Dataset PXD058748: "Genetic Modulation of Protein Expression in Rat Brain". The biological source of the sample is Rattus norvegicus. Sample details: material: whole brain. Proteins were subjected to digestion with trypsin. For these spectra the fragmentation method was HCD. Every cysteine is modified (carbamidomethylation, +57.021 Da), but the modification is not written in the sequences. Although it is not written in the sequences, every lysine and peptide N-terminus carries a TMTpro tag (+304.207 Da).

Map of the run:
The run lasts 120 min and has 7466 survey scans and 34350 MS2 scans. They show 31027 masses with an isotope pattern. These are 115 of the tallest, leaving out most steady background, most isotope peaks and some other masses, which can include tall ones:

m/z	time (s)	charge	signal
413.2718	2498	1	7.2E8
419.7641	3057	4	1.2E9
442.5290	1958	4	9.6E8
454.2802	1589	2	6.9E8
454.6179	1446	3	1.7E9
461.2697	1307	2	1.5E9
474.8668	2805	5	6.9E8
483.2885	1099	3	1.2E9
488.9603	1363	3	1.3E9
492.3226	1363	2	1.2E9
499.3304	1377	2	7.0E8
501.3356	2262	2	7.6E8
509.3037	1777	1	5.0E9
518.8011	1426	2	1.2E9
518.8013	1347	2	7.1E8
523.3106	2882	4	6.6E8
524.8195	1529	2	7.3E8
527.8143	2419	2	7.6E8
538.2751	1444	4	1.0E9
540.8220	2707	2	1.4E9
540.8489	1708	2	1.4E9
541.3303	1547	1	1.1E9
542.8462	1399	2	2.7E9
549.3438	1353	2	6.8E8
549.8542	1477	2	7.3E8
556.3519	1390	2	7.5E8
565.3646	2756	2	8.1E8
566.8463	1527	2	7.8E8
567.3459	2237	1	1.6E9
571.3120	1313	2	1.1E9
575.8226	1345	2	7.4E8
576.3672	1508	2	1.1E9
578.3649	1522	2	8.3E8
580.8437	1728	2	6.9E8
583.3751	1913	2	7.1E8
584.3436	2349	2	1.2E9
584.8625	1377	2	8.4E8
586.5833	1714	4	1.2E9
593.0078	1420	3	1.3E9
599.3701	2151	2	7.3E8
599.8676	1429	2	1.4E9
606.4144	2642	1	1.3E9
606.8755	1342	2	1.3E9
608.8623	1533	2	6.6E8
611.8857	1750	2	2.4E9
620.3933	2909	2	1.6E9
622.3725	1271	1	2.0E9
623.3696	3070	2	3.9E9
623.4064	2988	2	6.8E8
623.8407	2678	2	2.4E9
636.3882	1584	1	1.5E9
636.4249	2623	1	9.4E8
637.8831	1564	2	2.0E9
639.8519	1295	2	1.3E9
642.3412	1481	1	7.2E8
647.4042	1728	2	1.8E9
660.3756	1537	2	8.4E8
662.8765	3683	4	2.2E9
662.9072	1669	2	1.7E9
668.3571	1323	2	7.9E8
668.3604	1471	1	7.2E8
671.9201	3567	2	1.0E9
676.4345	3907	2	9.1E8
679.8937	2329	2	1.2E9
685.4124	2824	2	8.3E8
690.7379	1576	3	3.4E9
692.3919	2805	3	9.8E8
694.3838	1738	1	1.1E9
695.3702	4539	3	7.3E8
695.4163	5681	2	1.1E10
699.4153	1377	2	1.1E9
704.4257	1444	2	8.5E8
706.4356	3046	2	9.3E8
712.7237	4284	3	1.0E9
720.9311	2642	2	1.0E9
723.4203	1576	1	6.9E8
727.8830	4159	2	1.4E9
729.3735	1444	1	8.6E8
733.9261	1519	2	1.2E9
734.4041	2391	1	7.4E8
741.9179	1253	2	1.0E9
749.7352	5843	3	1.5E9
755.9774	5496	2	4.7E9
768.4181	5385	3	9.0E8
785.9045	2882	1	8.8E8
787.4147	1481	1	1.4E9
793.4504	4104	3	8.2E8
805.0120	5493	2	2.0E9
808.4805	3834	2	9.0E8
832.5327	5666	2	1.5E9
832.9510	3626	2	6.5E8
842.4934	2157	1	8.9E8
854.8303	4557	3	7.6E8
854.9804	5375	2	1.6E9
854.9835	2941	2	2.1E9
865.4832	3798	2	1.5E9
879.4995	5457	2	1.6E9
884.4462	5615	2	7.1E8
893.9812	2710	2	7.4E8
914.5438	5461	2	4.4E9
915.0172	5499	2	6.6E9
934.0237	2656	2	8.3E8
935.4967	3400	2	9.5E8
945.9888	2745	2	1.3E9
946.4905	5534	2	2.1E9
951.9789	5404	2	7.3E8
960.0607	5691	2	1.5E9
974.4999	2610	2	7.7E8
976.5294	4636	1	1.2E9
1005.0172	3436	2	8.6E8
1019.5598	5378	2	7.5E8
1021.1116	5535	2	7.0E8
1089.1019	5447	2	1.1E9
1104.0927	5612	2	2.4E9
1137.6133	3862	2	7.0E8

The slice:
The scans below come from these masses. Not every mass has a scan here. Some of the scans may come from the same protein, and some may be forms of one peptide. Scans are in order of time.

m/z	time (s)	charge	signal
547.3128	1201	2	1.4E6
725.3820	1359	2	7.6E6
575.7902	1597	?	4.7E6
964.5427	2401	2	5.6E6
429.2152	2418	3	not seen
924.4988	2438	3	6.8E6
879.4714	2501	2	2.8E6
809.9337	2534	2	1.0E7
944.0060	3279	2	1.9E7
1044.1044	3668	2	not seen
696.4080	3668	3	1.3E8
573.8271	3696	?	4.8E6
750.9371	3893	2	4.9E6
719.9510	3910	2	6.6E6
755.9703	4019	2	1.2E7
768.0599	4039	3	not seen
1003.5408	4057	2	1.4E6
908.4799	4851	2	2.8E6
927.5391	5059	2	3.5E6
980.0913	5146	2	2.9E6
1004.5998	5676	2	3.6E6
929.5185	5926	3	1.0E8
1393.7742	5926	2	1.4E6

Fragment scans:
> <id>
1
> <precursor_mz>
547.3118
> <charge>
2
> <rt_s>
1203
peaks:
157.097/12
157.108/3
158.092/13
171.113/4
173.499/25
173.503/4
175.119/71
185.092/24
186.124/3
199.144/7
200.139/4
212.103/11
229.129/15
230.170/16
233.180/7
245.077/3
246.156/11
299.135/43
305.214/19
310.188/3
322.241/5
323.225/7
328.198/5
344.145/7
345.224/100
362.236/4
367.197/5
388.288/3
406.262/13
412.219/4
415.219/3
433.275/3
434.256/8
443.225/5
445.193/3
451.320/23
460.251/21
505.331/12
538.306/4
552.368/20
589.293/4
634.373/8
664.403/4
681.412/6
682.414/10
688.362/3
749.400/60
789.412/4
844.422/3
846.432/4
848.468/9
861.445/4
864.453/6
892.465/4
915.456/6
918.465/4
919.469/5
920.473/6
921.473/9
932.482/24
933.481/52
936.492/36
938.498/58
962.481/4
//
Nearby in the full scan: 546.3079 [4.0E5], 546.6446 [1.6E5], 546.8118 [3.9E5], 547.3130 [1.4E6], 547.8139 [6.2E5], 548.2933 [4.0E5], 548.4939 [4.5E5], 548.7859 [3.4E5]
Fragment annotation:
* 175.119 = y1+
* 246.156 = y2+
* 345.224 = y3+
* 460.251 = y4+
* 589.293 = y5+
* 688.362 = y6+
* 406.262 = b1+
* 505.331 = b2+
* 634.373 = b3+
* 749.400 = b4+
* 848.468 = b5+
* 157.108 = y1-H2O+
* 158.092 = y1-NH3+
* 229.129 = y2-NH3+
* 328.198 = y3-NH3+
* 443.225 = y4-NH3+
* 538.306 = prec-H2O++
* 344.145 = int. VED
* 305.214 = whole tag
Suggested sequence: TVEDVAR [99%]
From: Paraneoplastic antigen Ma-like N-terminal domain-containing protein (Pnma8c, A0ABK0LFP6)

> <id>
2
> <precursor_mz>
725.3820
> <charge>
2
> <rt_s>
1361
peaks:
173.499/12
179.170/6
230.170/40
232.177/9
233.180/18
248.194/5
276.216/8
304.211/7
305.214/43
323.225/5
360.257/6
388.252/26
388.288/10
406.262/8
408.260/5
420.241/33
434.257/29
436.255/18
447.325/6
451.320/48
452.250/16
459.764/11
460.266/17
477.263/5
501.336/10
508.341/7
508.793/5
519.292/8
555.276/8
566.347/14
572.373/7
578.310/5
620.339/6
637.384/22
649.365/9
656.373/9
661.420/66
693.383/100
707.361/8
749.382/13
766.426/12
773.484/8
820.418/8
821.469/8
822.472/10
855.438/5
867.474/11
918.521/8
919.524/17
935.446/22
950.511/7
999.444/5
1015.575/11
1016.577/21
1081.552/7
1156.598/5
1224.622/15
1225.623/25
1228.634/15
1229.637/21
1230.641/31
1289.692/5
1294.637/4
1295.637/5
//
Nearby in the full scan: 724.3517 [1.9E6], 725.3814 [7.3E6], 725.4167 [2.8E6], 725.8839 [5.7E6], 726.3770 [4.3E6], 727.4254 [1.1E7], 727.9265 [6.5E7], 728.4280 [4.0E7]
Fragment annotation:
* 451.320 = y1+
* 508.341 = y2+
* 637.384 = y3+
* 867.474 = y5+
* 452.250 = b1+
* 999.444 = b6+
* 519.292 = b2-CH4SO+
* 749.382 = b4-CH4SO+
* 935.446 = b6-CH4SO+
* 693.383 = prec-CH4SO++
* 305.214 = whole tag
Suggested sequence: M(+15.99)METEGK [45%]; MM(+15.99)ETEGK [45%]
From: Gem-associated protein 5 (Gemin5, D3ZGD0)

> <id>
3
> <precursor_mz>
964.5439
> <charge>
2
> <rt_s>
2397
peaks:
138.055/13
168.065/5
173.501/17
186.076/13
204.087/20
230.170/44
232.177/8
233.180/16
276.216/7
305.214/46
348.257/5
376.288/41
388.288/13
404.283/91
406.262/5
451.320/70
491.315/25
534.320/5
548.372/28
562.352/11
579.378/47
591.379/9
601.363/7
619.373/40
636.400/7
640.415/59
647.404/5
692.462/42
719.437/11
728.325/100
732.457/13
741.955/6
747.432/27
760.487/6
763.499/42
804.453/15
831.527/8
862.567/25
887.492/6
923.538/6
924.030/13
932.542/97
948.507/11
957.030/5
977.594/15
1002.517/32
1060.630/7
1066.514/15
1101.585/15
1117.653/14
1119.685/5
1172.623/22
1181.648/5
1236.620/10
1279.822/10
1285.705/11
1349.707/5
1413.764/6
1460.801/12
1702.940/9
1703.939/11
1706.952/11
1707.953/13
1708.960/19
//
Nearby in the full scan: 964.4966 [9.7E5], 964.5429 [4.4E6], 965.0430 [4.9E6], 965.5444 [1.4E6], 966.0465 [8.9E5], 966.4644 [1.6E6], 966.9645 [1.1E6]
Fragment annotation:
* 451.320 = y1+
* 579.378 = y2+
* 692.462 = y3+
* 763.499 = y4+
* 862.567 = y5+
* 977.594 = y6+
* 1181.648 = y8+
* 404.283 = b1+
* 491.315 = b2+
* 619.373 = b3+
* 747.432 = b4+
* 804.453 = b5+
* 1066.514 = b7+
* 1236.620 = b9+
* 1349.707 = b10+
* 562.352 = y2-NH3+
* 1060.630 = y7-CH4SO+
* 1117.653 = y8-CH4SO+
* 1460.801 = y11-CH4SO+
* 601.363 = b3-H2O+
* 887.492 = b6-CH4SO+
* 1002.517 = b7-CH4SO+
* 1101.585 = b8-CH4SO+
* 1172.623 = b9-CH4SO+
* 1285.705 = b10-CH4SO+
* 1413.764 = b11-CH4SO+
* 376.288 = a1+
* 591.379 = a3+
* 719.437 = a4+
* 932.542 = prec-CH4SO++
* 305.214 = whole tag
Suggested sequence: VSQQGM(+15.99)DVALQK [99%]
From: Glutamate receptor (Grid2, A0A8I6AR77)

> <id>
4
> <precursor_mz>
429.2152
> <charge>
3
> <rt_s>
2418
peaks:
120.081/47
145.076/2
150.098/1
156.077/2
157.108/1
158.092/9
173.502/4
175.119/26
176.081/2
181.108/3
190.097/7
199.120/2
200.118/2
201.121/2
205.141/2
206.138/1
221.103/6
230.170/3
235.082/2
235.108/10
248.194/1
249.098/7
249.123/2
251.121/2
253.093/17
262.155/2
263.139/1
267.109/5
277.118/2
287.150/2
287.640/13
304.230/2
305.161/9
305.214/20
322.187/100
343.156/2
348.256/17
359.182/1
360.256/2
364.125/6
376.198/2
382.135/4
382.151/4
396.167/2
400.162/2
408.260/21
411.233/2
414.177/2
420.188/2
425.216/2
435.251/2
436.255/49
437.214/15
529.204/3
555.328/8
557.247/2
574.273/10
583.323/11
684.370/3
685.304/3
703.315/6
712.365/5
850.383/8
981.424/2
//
Fragment annotation:
* 175.119 = y1+
* 322.187 = y2+
* 437.214 = y3+
* 574.273 = y4+
* 287.640 = y4++
* 703.315 = y5+
* 235.108 = y5+++
* 850.383 = y6+
* 436.255 = b1+
* 583.323 = b2+
* 712.365 = b3+
* 425.216 = b4++
* 157.108 = y1-H2O+
* 158.092 = y1-NH3+
* 305.161 = y2-NH3+
* 420.188 = y3-NH3+
* 557.247 = y4-NH3+
* 685.304 = y5-H2O+
* 343.156 = y5-H2O++
* 408.260 = a1+
* 555.328 = a2+
* 684.370 = a3+
* 249.098 = int. EH-H2O
* 249.123 = int. FE-CO
* 253.093 = int. HD
* 267.109 = int. EH
* 277.118 = int. FE
* 364.125 = int. EHD-H2O
* 382.135 = int. EHD
* 396.167 = int. FEH-H2O
* 400.162 = int. HDF
* 414.177 = int. FEH
* 529.204 = int. FEHD
* 120.081 = Imm-F
* 305.214 = whole tag
Suggested sequence: MFEHDFR [99%]
From: Versican core protein (Fragments) (Vcan, Q9ERB4)

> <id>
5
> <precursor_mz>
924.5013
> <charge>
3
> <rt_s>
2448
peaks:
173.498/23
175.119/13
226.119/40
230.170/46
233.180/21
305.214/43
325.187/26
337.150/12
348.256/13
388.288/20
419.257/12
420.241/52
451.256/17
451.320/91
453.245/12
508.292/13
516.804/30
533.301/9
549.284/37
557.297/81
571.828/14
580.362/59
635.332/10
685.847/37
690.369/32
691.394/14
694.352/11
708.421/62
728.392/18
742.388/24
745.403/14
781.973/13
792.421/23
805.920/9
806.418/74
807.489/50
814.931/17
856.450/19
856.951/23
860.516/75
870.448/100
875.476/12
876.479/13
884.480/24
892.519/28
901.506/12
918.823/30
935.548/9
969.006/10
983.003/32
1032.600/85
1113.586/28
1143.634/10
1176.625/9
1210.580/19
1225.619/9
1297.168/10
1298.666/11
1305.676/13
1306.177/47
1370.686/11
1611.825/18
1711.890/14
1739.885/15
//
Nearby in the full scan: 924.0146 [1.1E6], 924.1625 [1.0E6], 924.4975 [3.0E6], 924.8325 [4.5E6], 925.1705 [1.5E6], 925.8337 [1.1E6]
Fragment annotation:
* 451.320 = y1+
* 580.362 = y2+
* 708.421 = y3+
* 807.489 = y4+
* 935.548 = y5+
* 1032.600 = y6+
* 516.804 = y6++
* 1176.625 = y17++
* 420.241 = b1+
* 549.284 = b2+
* 745.403 = b4+
* 901.506 = b5+
* 451.256 = b5++
* 1113.586 = b7+
* 557.297 = b7++
* 1370.686 = b9+
* 685.847 = b9++
* 742.388 = b10++
* 1611.825 = b11+
* 806.418 = b11++
* 1739.885 = b12+
* 870.448 = b12++
* 983.003 = b14++
* 691.394 = y3-NH3+
* 508.292 = y6-NH3++
* 1143.634 = y7-NH3+
* 571.828 = y7-H2O++
* 884.480 = b5-NH3+
* 1711.890 = a12+
* 918.823 = prec-NH3+++
* 226.119 = int. QP
* 325.187 = int. PQV
* 453.245 = int. QPQV
* 305.214 = whole tag
Suggested sequence: DEPVRPDQELQQPQVQEK [99%]
From: TP53-binding protein 1 (Tp53bp1, F1M842)

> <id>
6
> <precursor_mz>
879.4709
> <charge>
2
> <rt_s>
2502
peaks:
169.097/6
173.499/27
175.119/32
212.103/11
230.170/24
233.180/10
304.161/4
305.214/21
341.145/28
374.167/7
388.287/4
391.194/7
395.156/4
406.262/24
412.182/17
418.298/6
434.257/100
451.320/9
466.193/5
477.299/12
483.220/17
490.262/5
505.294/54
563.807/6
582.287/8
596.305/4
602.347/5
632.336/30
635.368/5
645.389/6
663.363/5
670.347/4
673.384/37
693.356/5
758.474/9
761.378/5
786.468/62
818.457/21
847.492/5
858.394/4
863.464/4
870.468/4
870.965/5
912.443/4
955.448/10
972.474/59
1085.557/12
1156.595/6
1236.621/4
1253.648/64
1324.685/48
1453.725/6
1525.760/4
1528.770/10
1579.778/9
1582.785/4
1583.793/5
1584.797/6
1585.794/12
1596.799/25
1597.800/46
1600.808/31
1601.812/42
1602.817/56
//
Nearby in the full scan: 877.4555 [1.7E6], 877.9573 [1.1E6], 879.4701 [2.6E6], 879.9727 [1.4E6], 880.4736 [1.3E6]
Fragment annotation:
* 175.119 = y1+
* 304.161 = y2+
* 391.194 = y3+
* 490.262 = y4+
* 632.336 = y6+
* 761.378 = y7+
* 972.474 = y9+
* 1085.557 = y10+
* 1156.595 = y11+
* 1253.648 = y12+
* 1324.685 = y13+
* 434.257 = b1+
* 505.294 = b2+
* 602.347 = b3+
* 673.384 = b4+
* 786.468 = b5+
* 374.167 = y3-NH3+
* 858.394 = y8-NH3+
* 955.448 = y9-NH3+
* 1236.621 = y12-NH3+
* 406.262 = a1+
* 477.299 = a2+
* 645.389 = a4+
* 758.474 = a5+
* 870.468 = prec-H2O++
* 870.965 = prec-NH3++
* 169.097 = int. AP
* 212.103 = int. PN
* 341.145 = int. PNE
* 412.182 = int. PNEA
* 483.220 = int. PNEAA
* 582.287 = int. PNEAAV
* 305.214 = whole tag
Suggested sequence: EAPALPNEAAVSER [99%]
From: Glutamate receptor (Grid2, A0A8I6AR77)

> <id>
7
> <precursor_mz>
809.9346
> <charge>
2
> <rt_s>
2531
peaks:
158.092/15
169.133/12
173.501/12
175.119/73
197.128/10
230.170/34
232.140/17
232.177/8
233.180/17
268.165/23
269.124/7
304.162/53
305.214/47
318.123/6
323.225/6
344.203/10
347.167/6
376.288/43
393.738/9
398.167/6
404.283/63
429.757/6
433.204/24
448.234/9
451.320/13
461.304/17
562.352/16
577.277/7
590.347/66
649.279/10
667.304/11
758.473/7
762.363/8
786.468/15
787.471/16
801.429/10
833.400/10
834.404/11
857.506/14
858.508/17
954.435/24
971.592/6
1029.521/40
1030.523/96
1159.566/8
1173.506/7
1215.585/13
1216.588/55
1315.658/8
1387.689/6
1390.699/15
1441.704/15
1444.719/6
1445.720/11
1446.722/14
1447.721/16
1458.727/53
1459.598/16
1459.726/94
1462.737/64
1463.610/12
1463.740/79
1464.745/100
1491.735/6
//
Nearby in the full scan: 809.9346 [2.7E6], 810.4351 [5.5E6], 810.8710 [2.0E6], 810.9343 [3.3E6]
Fragment annotation:
* 175.119 = y1+
* 304.162 = y2+
* 433.204 = y3+
* 649.279 = y5+
* 762.363 = y6+
* 833.400 = y7+
* 1029.521 = y9+
* 1215.585 = y11+
* 404.283 = b1+
* 461.304 = b2+
* 590.347 = b3+
* 786.468 = b5+
* 857.506 = b6+
* 158.092 = y1-NH3+
* 376.288 = a1+
* 562.352 = a3+
* 758.473 = a5+
* 268.165 = int. PVA
* 305.214 = whole tag
Suggested sequence: VGEPVALSEEER [99%]
From: Splicing factor 3b, subunit 2 (Predicted), isoform CRA_a (Sf3b2, A6HZ38)
Further peaks fit a co-eluting peptide: CSDFTEEICR (2+), giving y3+ 448.234, y4+ 577.277, b3+ 667.304, y7+ 954.435, b7+ 1173.506

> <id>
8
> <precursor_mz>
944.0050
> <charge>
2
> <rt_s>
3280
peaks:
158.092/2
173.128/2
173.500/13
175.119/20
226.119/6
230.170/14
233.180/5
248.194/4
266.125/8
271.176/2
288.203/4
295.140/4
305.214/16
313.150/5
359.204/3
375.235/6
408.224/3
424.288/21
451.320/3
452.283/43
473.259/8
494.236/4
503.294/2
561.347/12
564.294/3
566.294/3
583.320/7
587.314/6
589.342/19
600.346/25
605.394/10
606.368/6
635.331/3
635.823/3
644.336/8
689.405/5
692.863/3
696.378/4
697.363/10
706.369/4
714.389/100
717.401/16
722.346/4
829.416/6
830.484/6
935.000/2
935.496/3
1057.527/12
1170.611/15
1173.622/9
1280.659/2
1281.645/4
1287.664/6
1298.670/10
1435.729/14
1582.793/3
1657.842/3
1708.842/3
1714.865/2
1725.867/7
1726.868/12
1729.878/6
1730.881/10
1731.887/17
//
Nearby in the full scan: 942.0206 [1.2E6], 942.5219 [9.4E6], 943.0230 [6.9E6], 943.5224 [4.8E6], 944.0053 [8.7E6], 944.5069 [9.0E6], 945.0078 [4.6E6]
Fragment annotation:
* 175.119 = y1+
* 288.203 = y2+
* 375.235 = y3+
* 503.294 = y4+
* 600.346 = y5+
* 714.389 = y6+
* 829.416 = y7+
* 1057.527 = y9+
* 1170.611 = y10+
* 1298.670 = y11+
* 1435.729 = y12+
* 452.283 = b1+
* 589.342 = b2+
* 717.401 = b3+
* 830.484 = b4+
* 1173.622 = b7+
* 587.314 = b7++
* 1287.664 = b8+
* 644.336 = b8++
* 692.863 = b9++
* 158.092 = y1-NH3+
* 271.176 = y2-NH3+
* 583.320 = y5-NH3+
* 696.378 = y6-H2O+
* 697.363 = y6-NH3+
* 1280.659 = y11-H2O+
* 1281.645 = y11-NH3+
* 635.331 = b8-H2O++
* 635.823 = b8-NH3++
* 1582.793 = b11-NH3+
* 424.288 = a1+
* 561.347 = a2+
* 689.405 = a3+
* 935.000 = prec-H2O++
* 935.496 = prec-NH3++
* 226.119 = int. PQ
* 266.125 = int. HQ
* 295.140 = int. PQS-H2O
* 313.150 = int. PQS
* 494.236 = int. HQLD
* 305.214 = whole tag
Suggested sequence: FHQLDIDNPQSIR [99%]
From: Carbonyl reductase [NADPH] 1 (Cbr1, P47727) (or a close relative)

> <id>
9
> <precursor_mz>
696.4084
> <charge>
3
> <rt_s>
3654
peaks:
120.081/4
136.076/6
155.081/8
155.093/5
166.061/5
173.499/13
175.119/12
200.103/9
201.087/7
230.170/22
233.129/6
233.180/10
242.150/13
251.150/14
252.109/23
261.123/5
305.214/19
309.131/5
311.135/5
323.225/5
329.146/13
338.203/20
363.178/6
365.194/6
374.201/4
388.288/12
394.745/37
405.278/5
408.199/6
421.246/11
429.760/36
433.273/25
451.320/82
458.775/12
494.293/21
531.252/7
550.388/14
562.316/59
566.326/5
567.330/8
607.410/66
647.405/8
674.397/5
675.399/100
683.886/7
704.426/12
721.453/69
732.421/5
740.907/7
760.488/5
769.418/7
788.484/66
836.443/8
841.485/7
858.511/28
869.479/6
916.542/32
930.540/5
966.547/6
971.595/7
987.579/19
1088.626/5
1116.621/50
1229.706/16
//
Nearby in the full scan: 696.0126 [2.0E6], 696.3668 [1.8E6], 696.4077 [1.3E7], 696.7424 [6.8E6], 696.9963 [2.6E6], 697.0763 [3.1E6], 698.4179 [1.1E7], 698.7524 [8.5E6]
Fragment annotation:
* 451.320 = y1+
* 550.388 = y2+
* 607.410 = y3+
* 721.453 = y4+
* 858.511 = y5+
* 429.760 = y5++
* 971.595 = y6+
* 433.273 = b1+
* 562.316 = b2+
* 675.399 = b3+
* 788.484 = b4+
* 916.542 = b5+
* 987.579 = b6+
* 1116.621 = b7+
* 1229.706 = b8+
* 683.886 = b9++
* 740.907 = b10++
* 769.418 = b11++
* 704.426 = y4-NH3+
* 841.485 = y5-NH3+
* 421.246 = y5-NH3++
* 405.278 = a1+
* 647.405 = a3+
* 760.488 = a4+
* 1088.626 = a7+
* 200.103 = int. QA
* 201.087 = int. AE
* 242.150 = int. IQ
* 251.150 = int. IH
* 252.109 = int. HN
* 309.131 = int. HNG
* 311.135 = int. QAE-H2O
* 329.146 = int. QAE
* 365.194 = int. IHN
* 408.199 = int. HNGV
* 305.214 = whole tag
Suggested sequence: QELIQAEIHNGVK [99%]
From: Aminoacyl tRNA synthetase complex-interacting multifunctional protein 1 (Aimp1, Q4G079)

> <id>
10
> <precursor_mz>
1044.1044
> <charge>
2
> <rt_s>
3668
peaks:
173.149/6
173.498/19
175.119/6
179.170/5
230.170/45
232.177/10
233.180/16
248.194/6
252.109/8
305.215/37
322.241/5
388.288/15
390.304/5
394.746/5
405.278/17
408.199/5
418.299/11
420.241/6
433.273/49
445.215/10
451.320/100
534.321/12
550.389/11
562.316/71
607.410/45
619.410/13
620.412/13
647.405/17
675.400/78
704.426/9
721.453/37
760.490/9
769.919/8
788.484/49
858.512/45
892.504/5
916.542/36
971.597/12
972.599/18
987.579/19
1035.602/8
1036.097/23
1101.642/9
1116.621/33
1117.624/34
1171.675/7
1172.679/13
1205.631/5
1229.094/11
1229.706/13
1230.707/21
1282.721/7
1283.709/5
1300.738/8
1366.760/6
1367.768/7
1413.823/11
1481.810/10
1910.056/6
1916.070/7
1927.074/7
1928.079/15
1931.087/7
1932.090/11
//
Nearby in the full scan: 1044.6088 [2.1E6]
Same neutral mass as scan 9, at another charge and at about the same time. The peaks in common include scan 9's b7+, b8+, y1+, y2+, y3+, y4+, y5+ and y6+.
Fragment annotation:
* 451.320 = y1+
* 550.389 = y2+
* 607.410 = y3+
* 721.453 = y4+
* 858.512 = y5+
* 971.597 = y6+
* 1171.675 = y8+
* 433.273 = b1+
* 562.316 = b2+
* 675.400 = b3+
* 788.484 = b4+
* 916.542 = b5+
* 987.579 = b6+
* 1116.621 = b7+
* 1229.706 = b8+
* 1366.760 = b9+
* 704.426 = y4-NH3+
* 405.278 = a1+
* 534.321 = a2+
* 647.405 = a3+
* 760.490 = a4+
* 1035.602 = prec-NH3++
* 252.109 = int. HN
* 408.199 = int. HNGV
* 305.215 = whole tag
* 1117.624 = b7+ iso1
* 1367.768 = b9+ iso1
Suggested sequence: QELIQAEIHNGVK [99%]
From: Aminoacyl tRNA synthetase complex-interacting multifunctional protein 1 (Aimp1, Q4G079)

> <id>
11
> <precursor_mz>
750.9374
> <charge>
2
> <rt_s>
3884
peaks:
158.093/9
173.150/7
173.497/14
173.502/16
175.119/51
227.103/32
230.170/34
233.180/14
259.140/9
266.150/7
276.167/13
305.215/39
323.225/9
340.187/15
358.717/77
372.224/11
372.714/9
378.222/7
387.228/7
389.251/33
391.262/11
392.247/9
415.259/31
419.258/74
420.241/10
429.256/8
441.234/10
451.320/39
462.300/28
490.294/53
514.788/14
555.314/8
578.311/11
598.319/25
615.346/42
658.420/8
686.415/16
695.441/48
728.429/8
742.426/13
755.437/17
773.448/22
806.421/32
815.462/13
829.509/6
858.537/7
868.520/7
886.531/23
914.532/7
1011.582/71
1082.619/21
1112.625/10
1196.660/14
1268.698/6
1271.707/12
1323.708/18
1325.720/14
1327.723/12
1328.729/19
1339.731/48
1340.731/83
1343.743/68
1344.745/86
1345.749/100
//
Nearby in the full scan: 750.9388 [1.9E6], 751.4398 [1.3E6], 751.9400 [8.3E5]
Fragment annotation:
* 175.119 = y1+
* 276.167 = y2+
* 389.251 = y3+
* 615.346 = y5+
* 728.429 = y6+
* 815.462 = y7+
* 914.532 = y8+
* 1011.582 = y9+
* 1082.619 = y10+
* 419.258 = b1+
* 490.294 = b2+
* 686.415 = b4+
* 773.448 = b5+
* 886.531 = b6+
* 1112.625 = b8+
* 158.093 = y1-NH3+
* 259.140 = y2-NH3+
* 372.224 = y3-NH3+
* 598.319 = y5-NH3+
* 755.437 = b5-H2O+
* 868.520 = b6-H2O+
* 391.262 = a1+
* 462.300 = a2+
* 658.420 = a4+
* 858.537 = a6+
* 742.426 = prec-NH3++
* 340.187 = int. LPE
* 441.234 = int. PELT
* 305.215 = whole tag
Suggested sequence: NAPVSLPELTR [99%]
From: Gem-associated protein 5 (Gemin5, D3ZGD0)

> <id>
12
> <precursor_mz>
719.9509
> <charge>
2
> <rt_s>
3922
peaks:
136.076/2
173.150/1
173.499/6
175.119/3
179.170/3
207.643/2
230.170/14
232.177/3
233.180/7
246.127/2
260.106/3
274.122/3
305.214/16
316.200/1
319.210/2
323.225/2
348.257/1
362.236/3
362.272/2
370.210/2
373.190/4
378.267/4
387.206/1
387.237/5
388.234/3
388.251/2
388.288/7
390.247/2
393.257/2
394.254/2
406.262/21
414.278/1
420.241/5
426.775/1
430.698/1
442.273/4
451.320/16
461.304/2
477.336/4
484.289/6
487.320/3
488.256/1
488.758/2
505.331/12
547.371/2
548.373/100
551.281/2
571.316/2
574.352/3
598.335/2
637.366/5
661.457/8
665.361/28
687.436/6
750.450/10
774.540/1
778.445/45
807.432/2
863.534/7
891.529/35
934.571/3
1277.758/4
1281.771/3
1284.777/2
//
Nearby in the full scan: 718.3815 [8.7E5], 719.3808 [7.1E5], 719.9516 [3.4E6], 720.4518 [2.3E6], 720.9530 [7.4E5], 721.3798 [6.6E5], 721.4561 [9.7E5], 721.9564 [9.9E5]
Fragment annotation:
* 451.320 = y1+
* 548.373 = y2+
* 661.457 = y3+
* 774.540 = y4+
* 934.571 = y5+
* 406.262 = b1+
* 505.331 = b2+
* 665.361 = b3+
* 778.445 = b4+
* 891.529 = b5+
* 487.320 = b2-H2O+
* 378.267 = a1+
* 477.336 = a2+
* 637.366 = a3+
* 750.450 = a4+
* 863.534 = a5+
* 246.127 = int. CL-CO
* 260.106 = int. VC
* 274.122 = int. CL
* 373.190 = int. VCL
* 387.206 = int. CLI
* 305.214 = whole tag
Suggested sequence: TVCLIPK [99%]
From: Glycine cleavage system P protein (Gldc, A0A8I6AWV3)

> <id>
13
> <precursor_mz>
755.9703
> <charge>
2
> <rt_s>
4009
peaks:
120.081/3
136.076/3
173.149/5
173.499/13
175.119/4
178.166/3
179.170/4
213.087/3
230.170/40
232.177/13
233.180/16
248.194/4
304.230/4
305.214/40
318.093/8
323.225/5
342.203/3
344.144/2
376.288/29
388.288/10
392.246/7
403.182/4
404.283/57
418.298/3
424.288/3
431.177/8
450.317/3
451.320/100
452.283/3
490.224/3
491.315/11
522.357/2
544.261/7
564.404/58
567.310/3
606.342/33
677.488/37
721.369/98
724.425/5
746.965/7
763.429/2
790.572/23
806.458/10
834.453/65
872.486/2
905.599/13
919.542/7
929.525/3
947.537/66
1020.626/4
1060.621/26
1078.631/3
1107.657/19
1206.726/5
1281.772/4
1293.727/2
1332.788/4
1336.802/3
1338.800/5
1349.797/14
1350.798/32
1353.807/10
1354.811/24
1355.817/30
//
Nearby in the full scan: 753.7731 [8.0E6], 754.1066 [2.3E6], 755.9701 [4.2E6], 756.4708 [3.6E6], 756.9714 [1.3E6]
Fragment annotation:
* 451.320 = y1+
* 564.404 = y2+
* 677.488 = y3+
* 790.572 = y4+
* 905.599 = y5+
* 1020.626 = y6+
* 1107.657 = y7+
* 404.283 = b1+
* 491.315 = b2+
* 606.342 = b3+
* 721.369 = b4+
* 834.453 = b5+
* 947.537 = b6+
* 1060.621 = b7+
* 929.525 = b6-H2O+
* 376.288 = a1+
* 806.458 = a5+
* 919.542 = a6+
* 746.965 = prec-H2O++
* 318.093 = int. SDD
* 342.203 = int. DII
* 344.144 = int. DDI
* 431.177 = int. SDDI
* 305.214 = whole tag
Suggested sequence: VSDDIIIK [99%]
From: Plastin 1 (Pls1, A0A0G2QC04)

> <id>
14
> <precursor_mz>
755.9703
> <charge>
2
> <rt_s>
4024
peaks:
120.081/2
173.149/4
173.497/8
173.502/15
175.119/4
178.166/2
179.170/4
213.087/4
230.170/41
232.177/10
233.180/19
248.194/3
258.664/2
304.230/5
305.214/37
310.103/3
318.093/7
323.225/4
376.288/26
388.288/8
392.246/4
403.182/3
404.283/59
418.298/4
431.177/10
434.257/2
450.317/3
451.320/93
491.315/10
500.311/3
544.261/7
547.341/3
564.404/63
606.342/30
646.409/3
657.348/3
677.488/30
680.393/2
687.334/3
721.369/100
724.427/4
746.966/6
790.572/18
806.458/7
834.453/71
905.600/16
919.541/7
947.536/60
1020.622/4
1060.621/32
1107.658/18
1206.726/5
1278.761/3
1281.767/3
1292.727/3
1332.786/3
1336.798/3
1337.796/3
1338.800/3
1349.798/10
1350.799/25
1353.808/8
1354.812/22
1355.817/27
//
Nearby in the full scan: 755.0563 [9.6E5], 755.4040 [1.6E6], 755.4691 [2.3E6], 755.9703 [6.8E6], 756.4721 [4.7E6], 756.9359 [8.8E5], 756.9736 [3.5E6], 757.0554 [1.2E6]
Same precursor as scan 13 and at about the same time. The peaks in common include scan 13's b7+, y1+, y2+, y3+, y4+, y5+, y6+ and y7+.
Fragment annotation:
* 451.320 = y1+
* 564.404 = y2+
* 677.488 = y3+
* 790.572 = y4+
* 905.600 = y5+
* 1020.622 = y6+
* 1107.658 = y7+
* 404.283 = b1+
* 491.315 = b2+
* 606.342 = b3+
* 721.369 = b4+
* 834.453 = b5+
* 947.536 = b6+
* 1060.621 = b7+
* 376.288 = a1+
* 806.458 = a5+
* 919.541 = a6+
* 746.966 = prec-H2O++
* 318.093 = int. SDD
* 431.177 = int. SDDI
* 305.214 = whole tag
Suggested sequence: VSDDIIIK [99%]
From: Plastin 1 (Pls1, A0A0G2QC04)

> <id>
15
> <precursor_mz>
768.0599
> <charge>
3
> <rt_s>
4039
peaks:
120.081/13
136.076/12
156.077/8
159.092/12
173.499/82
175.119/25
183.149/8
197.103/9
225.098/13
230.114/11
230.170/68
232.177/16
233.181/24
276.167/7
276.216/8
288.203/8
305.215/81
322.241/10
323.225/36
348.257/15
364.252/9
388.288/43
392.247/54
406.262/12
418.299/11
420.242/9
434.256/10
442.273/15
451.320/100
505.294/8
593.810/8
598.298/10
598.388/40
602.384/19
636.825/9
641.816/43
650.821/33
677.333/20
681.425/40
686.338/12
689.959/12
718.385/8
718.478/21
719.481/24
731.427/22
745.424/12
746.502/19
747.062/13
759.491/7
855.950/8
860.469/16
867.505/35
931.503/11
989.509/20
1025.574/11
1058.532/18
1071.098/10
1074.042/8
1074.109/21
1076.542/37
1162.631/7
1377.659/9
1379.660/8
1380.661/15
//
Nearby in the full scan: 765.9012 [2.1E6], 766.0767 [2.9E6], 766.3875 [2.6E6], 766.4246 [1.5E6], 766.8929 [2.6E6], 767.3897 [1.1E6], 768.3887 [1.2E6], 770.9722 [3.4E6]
Fragment annotation:
* 451.320 = y1+
* 598.388 = y2+
* 745.424 = y3+
* 931.503 = y4+
* 392.247 = b1+
* 602.384 = b3+
* 731.427 = b4+
* 860.469 = b5+
* 989.509 = b6+
* 1076.542 = b7+
* 650.821 = b9++
* 686.338 = b10++
* 681.425 = y3-CH4SO+
* 867.505 = y4-CH4SO+
* 1025.574 = y6-CH4SO+
* 1162.631 = y7-CH4SO+
* 1058.532 = b7-H2O+
* 598.298 = b8-H2O++
* 641.816 = b9-H2O++
* 677.333 = b10-H2O++
* 364.252 = a1+
* 120.081 = Imm-F
* 159.092 = Imm-W
* 305.215 = whole tag
Suggested sequence: SPLEEESHSAWM(+15.99)FK [99%]
From: KIAA1671 homolog (Kiaa1671, A0A8I6AS67)

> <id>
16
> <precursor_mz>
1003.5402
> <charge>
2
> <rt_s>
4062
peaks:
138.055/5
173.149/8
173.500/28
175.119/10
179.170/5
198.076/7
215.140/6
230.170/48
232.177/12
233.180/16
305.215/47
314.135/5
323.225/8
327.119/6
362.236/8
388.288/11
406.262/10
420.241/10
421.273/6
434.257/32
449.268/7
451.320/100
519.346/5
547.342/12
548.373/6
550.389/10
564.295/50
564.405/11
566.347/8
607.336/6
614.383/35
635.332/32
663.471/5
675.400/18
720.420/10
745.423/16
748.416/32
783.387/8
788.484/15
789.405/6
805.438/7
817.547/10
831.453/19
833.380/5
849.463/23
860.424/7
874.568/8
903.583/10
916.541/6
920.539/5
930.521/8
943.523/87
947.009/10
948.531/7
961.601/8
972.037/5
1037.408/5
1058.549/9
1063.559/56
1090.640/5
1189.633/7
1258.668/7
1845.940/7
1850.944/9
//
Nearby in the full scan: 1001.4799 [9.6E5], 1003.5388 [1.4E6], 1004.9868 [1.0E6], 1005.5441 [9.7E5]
Fragment annotation:
* 451.320 = y1+
* 614.383 = y2+
* 745.423 = y3+
* 943.523 = y5+
* 1058.549 = y6+
* 1258.668 = y8+
* 362.236 = b1+
* 449.268 = b2+
* 564.295 = b3+
* 635.332 = b4+
* 748.416 = b5+
* 849.463 = b6+
* 948.531 = b7+
* 1063.559 = b8+
* 831.453 = b6-H2O+
* 930.521 = b7-H2O+
* 421.273 = a2+
* 607.336 = a4+
* 720.420 = a5+
* 920.539 = a7+
* 215.140 = int. LT
* 314.135 = int. DPT
* 305.215 = whole tag
Suggested sequence: GSDALTVDPTMYK [99%]
From: Glycine receptor subunit beta (Glrb, P20781)

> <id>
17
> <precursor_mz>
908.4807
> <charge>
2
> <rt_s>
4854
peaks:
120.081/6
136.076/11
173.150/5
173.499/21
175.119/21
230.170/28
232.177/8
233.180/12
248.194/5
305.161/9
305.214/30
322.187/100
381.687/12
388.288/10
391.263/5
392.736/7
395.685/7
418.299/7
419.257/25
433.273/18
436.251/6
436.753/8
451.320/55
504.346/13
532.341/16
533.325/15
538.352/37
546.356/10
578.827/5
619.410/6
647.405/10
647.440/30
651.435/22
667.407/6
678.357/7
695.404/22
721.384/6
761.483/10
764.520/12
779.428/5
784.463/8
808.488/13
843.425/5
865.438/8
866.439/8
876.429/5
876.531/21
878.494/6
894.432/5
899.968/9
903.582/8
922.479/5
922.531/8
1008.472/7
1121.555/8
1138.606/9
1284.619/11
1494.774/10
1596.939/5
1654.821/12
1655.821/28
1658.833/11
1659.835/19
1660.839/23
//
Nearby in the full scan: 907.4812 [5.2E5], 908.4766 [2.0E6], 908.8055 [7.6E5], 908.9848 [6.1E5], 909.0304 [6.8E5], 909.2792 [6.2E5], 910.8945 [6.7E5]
Fragment annotation:
* 175.119 = y1+
* 322.187 = y2+
* 678.357 = y5+
* 894.432 = y7+
* 1008.472 = y8+
* 1121.555 = y9+
* 1284.619 = y10+
* 419.257 = b1+
* 532.341 = b2+
* 695.404 = b3+
* 808.488 = b4+
* 922.531 = b5+
* 1138.606 = b7+
* 1494.774 = b10+
* 305.161 = y2-NH3+
* 391.263 = a1+
* 504.346 = a2+
* 667.407 = a3+
* 899.968 = prec-NH3++
* 120.081 = Imm-F
* 136.076 = Imm-Y
* 305.214 = whole tag
Suggested sequence: NLYINSELQDFR [99%]
From: Slit guidance ligand 2 (Slit2, A0A8I6A6K5)

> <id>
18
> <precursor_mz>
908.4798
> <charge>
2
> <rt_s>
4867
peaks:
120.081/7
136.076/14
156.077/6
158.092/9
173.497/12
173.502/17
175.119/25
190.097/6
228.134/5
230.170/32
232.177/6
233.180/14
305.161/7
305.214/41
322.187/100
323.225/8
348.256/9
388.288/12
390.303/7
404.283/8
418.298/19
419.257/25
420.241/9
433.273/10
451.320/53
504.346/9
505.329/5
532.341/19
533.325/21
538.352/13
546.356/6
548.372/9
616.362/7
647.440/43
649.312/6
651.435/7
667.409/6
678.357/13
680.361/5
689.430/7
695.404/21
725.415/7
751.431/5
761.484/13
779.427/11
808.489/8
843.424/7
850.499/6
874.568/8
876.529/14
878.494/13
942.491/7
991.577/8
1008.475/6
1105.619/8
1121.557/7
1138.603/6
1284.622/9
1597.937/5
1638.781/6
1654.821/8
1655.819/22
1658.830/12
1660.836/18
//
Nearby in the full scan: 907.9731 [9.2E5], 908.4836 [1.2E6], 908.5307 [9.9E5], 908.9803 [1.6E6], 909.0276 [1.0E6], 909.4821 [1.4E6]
Same precursor as scan 17 and at about the same time. Recurring here: scan 17's b4+, b7+, y1+, y2+, y5+, y8+, y9+ and y10+.
Fragment annotation:
* 175.119 = y1+
* 322.187 = y2+
* 678.357 = y5+
* 1008.475 = y8+
* 1121.557 = y9+
* 1284.622 = y10+
* 419.257 = b1+
* 532.341 = b2+
* 695.404 = b3+
* 808.489 = b4+
* 1138.603 = b7+
* 158.092 = y1-NH3+
* 305.161 = y2-NH3+
* 504.346 = a2+
* 667.409 = a3+
* 120.081 = Imm-F
* 136.076 = Imm-Y
* 305.214 = whole tag
Suggested sequence: NLYINSELQDFR [99%]
From: Slit guidance ligand 2 (Slit2, A0A8I6A6K5)

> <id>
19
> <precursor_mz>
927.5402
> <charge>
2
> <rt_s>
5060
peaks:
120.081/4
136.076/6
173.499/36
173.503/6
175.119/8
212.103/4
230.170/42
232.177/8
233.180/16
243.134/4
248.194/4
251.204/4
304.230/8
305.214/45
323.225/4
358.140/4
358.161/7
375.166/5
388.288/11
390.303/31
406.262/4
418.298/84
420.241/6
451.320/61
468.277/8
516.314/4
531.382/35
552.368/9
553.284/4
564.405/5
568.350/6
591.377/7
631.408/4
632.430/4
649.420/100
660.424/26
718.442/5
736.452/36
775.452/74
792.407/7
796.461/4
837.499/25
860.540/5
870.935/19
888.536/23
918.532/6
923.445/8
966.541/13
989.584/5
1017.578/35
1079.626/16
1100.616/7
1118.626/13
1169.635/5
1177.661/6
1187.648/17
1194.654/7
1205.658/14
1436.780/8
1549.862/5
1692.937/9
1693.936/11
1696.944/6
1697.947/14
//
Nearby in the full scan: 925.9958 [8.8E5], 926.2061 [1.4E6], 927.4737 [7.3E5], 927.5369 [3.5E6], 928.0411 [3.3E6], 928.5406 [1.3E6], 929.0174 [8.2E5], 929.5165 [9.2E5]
Fragment annotation:
* 451.320 = y1+
* 552.368 = y2+
* 649.420 = y3+
* 736.452 = y4+
* 837.499 = y5+
* 966.541 = y6+
* 1079.626 = y7+
* 1194.654 = y8+
* 1436.780 = y10+
* 418.298 = b1+
* 531.382 = b2+
* 660.424 = b3+
* 775.452 = b4+
* 888.536 = b5+
* 1017.578 = b6+
* 1118.626 = b7+
* 1205.658 = b8+
* 631.408 = y3-H2O+
* 718.442 = y4-H2O+
* 1100.616 = b7-H2O+
* 1187.648 = b8-H2O+
* 390.303 = a1+
* 632.430 = a3+
* 860.540 = a5+
* 989.584 = a6+
* 1177.661 = a8+
* 918.532 = prec-H2O++
* 243.134 = int. LE
* 358.161 = int. LED
* 305.214 = whole tag
Suggested sequence: LLEDLETSPTK [99%]
From: Versican core protein (Fragments) (Vcan, Q9ERB4)

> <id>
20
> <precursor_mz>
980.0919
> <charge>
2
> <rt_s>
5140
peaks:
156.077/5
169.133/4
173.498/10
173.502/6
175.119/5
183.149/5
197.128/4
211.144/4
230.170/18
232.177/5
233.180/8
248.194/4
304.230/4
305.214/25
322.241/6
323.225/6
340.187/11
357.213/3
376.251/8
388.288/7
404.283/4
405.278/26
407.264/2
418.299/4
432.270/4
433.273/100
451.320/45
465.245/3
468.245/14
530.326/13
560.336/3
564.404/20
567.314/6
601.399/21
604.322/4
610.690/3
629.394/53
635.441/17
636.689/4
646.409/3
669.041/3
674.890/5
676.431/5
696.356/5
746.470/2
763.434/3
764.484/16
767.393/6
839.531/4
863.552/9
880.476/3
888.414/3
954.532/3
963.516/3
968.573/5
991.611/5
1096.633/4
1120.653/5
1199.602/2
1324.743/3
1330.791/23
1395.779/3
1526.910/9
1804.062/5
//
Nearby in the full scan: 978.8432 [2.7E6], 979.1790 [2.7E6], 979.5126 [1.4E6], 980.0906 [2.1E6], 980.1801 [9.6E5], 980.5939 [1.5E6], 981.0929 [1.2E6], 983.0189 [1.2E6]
Fragment annotation:
* 451.320 = y1+
* 564.404 = y2+
* 635.441 = y3+
* 764.484 = y4+
* 863.552 = y5+
* 991.611 = y6+
* 1120.653 = y7+
* 1330.791 = y9+
* 1526.910 = y11+
* 433.273 = b1+
* 530.326 = b2+
* 629.394 = b3+
* 839.531 = b5+
* 968.573 = b6+
* 1096.633 = b7+
* 1324.743 = b9+
* 1395.779 = b10+
* 746.470 = y4-H2O+
* 405.278 = a1+
* 601.399 = a3+
* 169.133 = int. PV-CO
* 183.149 = int. PL-CO
* 197.128 = int. PV
* 211.144 = int. PL
* 340.187 = int. PLE
* 407.264 = int. PVPL
* 468.245 = int. PLEQ
* 567.314 = int. PLEQV
* 696.356 = int. PLEQVE
* 305.214 = whole tag
Suggested sequence: QPVPLEQVEALK [99%]
From: Uveal autoantigen with coiled-coil domains and ankyrin repeats (Uaca, A6J551)

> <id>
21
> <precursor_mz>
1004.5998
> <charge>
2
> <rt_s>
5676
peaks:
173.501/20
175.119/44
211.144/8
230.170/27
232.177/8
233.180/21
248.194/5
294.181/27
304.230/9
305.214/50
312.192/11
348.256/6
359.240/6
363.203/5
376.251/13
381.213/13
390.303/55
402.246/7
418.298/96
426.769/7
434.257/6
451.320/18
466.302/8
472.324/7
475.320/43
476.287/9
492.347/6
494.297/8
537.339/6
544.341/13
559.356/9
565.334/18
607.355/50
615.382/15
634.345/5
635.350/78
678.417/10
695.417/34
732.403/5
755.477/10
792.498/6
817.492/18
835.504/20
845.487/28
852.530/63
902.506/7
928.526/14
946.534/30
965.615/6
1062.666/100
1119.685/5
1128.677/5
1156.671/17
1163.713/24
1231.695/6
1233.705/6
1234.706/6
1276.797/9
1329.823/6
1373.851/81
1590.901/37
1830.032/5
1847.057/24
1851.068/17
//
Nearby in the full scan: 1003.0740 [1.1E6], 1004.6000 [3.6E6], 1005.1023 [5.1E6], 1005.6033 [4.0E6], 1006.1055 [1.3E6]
Fragment annotation:
* 175.119 = y1+
* 359.240 = y3+
* 472.324 = y4+
* 559.356 = y5+
* 755.477 = y7+
* 852.530 = y8+
* 426.769 = y8++
* 965.615 = y9+
* 1062.666 = y10+
* 1163.713 = y11+
* 1276.797 = y12+
* 1373.851 = y13+
* 1590.901 = y15+
* 418.298 = b1+
* 475.320 = b2+
* 635.350 = b3+
* 732.403 = b4+
* 845.487 = b5+
* 946.534 = b6+
* 1156.671 = b8+
* 835.504 = y8-NH3+
* 678.417 = y13-H2O++
* 928.526 = b6-H2O+
* 390.303 = a1+
* 607.355 = a3+
* 817.492 = a5+
* 1128.677 = a8+
* 211.144 = int. PL
* 294.181 = int. PPV
* 312.192 = int. PLT
* 381.213 = int. PPVS
* 494.297 = int. PPVSI
* 565.334 = int. PPVSIA
* 305.214 = whole tag
Suggested sequence: IGCPLTPLPPVSIAIR [99%]
From: Rab3 GTPase-activating protein catalytic subunit (rCG_46526, A6IBW4)

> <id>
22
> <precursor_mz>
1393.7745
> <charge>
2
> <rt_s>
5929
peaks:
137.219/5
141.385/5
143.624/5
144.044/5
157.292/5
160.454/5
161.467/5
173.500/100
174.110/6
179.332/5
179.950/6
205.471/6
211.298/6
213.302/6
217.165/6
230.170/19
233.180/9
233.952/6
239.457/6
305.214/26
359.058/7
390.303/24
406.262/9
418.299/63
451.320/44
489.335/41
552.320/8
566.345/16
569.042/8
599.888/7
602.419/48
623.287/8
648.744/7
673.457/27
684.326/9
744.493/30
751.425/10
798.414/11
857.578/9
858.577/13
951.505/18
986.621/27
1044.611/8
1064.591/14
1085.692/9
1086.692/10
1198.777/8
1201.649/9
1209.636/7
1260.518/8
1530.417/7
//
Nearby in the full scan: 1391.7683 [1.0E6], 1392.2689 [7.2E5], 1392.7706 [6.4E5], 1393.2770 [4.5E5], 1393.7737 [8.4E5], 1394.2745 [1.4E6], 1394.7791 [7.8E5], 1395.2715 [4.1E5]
Fragment annotation:
* 451.320 = y1+
* 566.345 = y2+
* 751.425 = y4+
* 951.505 = y6+
* 1064.591 = y7+
* 1201.649 = y8+
* 418.299 = b1+
* 489.335 = b2+
* 602.419 = b3+
* 673.457 = b4+
* 744.493 = b5+
* 857.578 = b6+
* 986.621 = b7+
* 1085.692 = b8+
* 1198.777 = b9+
* 390.303 = a1+
* 305.214 = whole tag
* 1086.692 = b8+ iso1
Suggested sequence: IAIAALEVLEEEHLAENADK [99%]
From: Ornithine aminotransferase, mitochondrial (Oat, P04182)

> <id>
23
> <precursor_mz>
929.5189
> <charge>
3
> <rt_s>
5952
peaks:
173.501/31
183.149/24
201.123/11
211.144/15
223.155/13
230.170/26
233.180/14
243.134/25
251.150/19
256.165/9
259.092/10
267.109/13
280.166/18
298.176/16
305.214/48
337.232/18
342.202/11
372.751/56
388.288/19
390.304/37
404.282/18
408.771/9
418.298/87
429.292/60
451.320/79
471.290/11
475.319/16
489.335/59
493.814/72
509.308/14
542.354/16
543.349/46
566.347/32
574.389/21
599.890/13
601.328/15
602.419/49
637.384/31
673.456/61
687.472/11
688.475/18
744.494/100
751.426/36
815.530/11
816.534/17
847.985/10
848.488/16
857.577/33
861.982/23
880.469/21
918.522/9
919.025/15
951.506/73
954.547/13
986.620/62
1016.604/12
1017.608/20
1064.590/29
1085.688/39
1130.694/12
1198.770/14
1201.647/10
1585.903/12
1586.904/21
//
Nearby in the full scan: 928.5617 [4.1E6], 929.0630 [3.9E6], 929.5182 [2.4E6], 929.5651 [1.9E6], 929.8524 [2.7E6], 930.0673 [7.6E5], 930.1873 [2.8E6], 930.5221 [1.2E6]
The same neutral mass as scan 22, at another charge and at about the same time. The peaks in common include scan 22's b8+, b9+, y1+, y2+, y4+, y6+, y7+ and y8+.
Fragment annotation:
* 451.320 = y1+
* 566.347 = y2+
* 637.384 = y3+
* 751.426 = y4+
* 880.469 = y5+
* 951.506 = y6+
* 1064.590 = y7+
* 1201.647 = y8+
* 601.328 = y8++
* 418.298 = b1+
* 489.335 = b2+
* 602.419 = b3+
* 673.456 = b4+
* 744.494 = b5+
* 857.577 = b6+
* 986.620 = b7+
* 1085.688 = b8+
* 1198.770 = b9+
* 1585.903 = b12+
* 861.982 = b13++
* 918.522 = b14++
* 390.304 = a1+
* 223.155 = int. HL-CO
* 243.134 = int. LE
* 251.150 = int. HL
* 256.165 = int. AIA
* 259.092 = int. EE
* 267.109 = int. EH
* 342.202 = int. LEV
* 305.214 = whole tag
* 919.025 = b14++ iso1
* 1586.904 = b12+ iso1
Suggested sequence: IAIAALEVLEEEHLAENADK [99%]
From: Ornithine aminotransferase, mitochondrial (Oat, P04182)

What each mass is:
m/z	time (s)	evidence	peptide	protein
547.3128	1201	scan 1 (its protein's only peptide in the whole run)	TVEDVAR	Pnma8c (rests on one peptide)
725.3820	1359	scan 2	M(+15.99)METEGK (site uncertain)	Gemin5
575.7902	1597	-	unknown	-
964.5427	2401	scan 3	VSQQGM(+15.99)DVALQK	Grid2
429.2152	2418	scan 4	MFEHDFR	Vcan
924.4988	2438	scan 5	DEPVRPDQELQQPQVQEK	Tp53bp1
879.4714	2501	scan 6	EAPALPNEAAVSER	Grid2
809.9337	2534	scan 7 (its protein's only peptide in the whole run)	VGEPVALSEEER	Sf3b2 (rests on one peptide)
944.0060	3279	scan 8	FHQLDIDNPQSIR	Cbr1 (or a close relative)
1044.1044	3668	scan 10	QELIQAEIHNGVK	Aimp1
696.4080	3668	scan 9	QELIQAEIHNGVK	Aimp1
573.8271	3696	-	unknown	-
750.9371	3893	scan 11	NAPVSLPELTR	Gemin5
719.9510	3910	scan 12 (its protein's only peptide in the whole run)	TVCLIPK	Gldc (rests on one peptide)
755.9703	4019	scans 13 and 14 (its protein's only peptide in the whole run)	VSDDIIIK	Pls1 (rests on one peptide)
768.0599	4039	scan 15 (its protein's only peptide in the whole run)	SPLEEESHSAWM(+15.99)FK	KIAA1671 homolog (A0A8I6AS67) (rests on one peptide)
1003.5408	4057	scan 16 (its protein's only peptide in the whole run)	GSDALTVDPTMYK	Glrb (rests on one peptide)
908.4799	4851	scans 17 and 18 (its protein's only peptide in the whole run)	NLYINSELQDFR	Slit2 (rests on one peptide)
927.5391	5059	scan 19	LLEDLETSPTK	Vcan
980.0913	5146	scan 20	QPVPLEQVEALK	Uaca
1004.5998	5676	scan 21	IGCPLTPLPPVSIAIR	Rab3 GTPase-activating protein catalytic subunit (A6IBW4)
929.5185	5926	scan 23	IAIAALEVLEEEHLAENADK	Oat
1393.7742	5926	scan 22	IAIAALEVLEEEHLAENADK	Oat

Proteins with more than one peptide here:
- Scans 2 and 11: 2 peptides of Gem-associated protein 5 (Gemin5, D3ZGD0). These scans cover residues 904-910 and 1416-1426 of its 1498 residues.
- Scans 3 and 6: 2 peptides of Glutamate receptor (Grid2, A0A8I6AR77). These scans cover residues 188-199 and 867-880 of its 919 residues.
- Scans 4 and 19: 2 peptides of Versican core protein (Fragments) (Vcan, Q9ERB4). These scans cover residues 2260-2270 and 2574-2580 of its 2738 residues.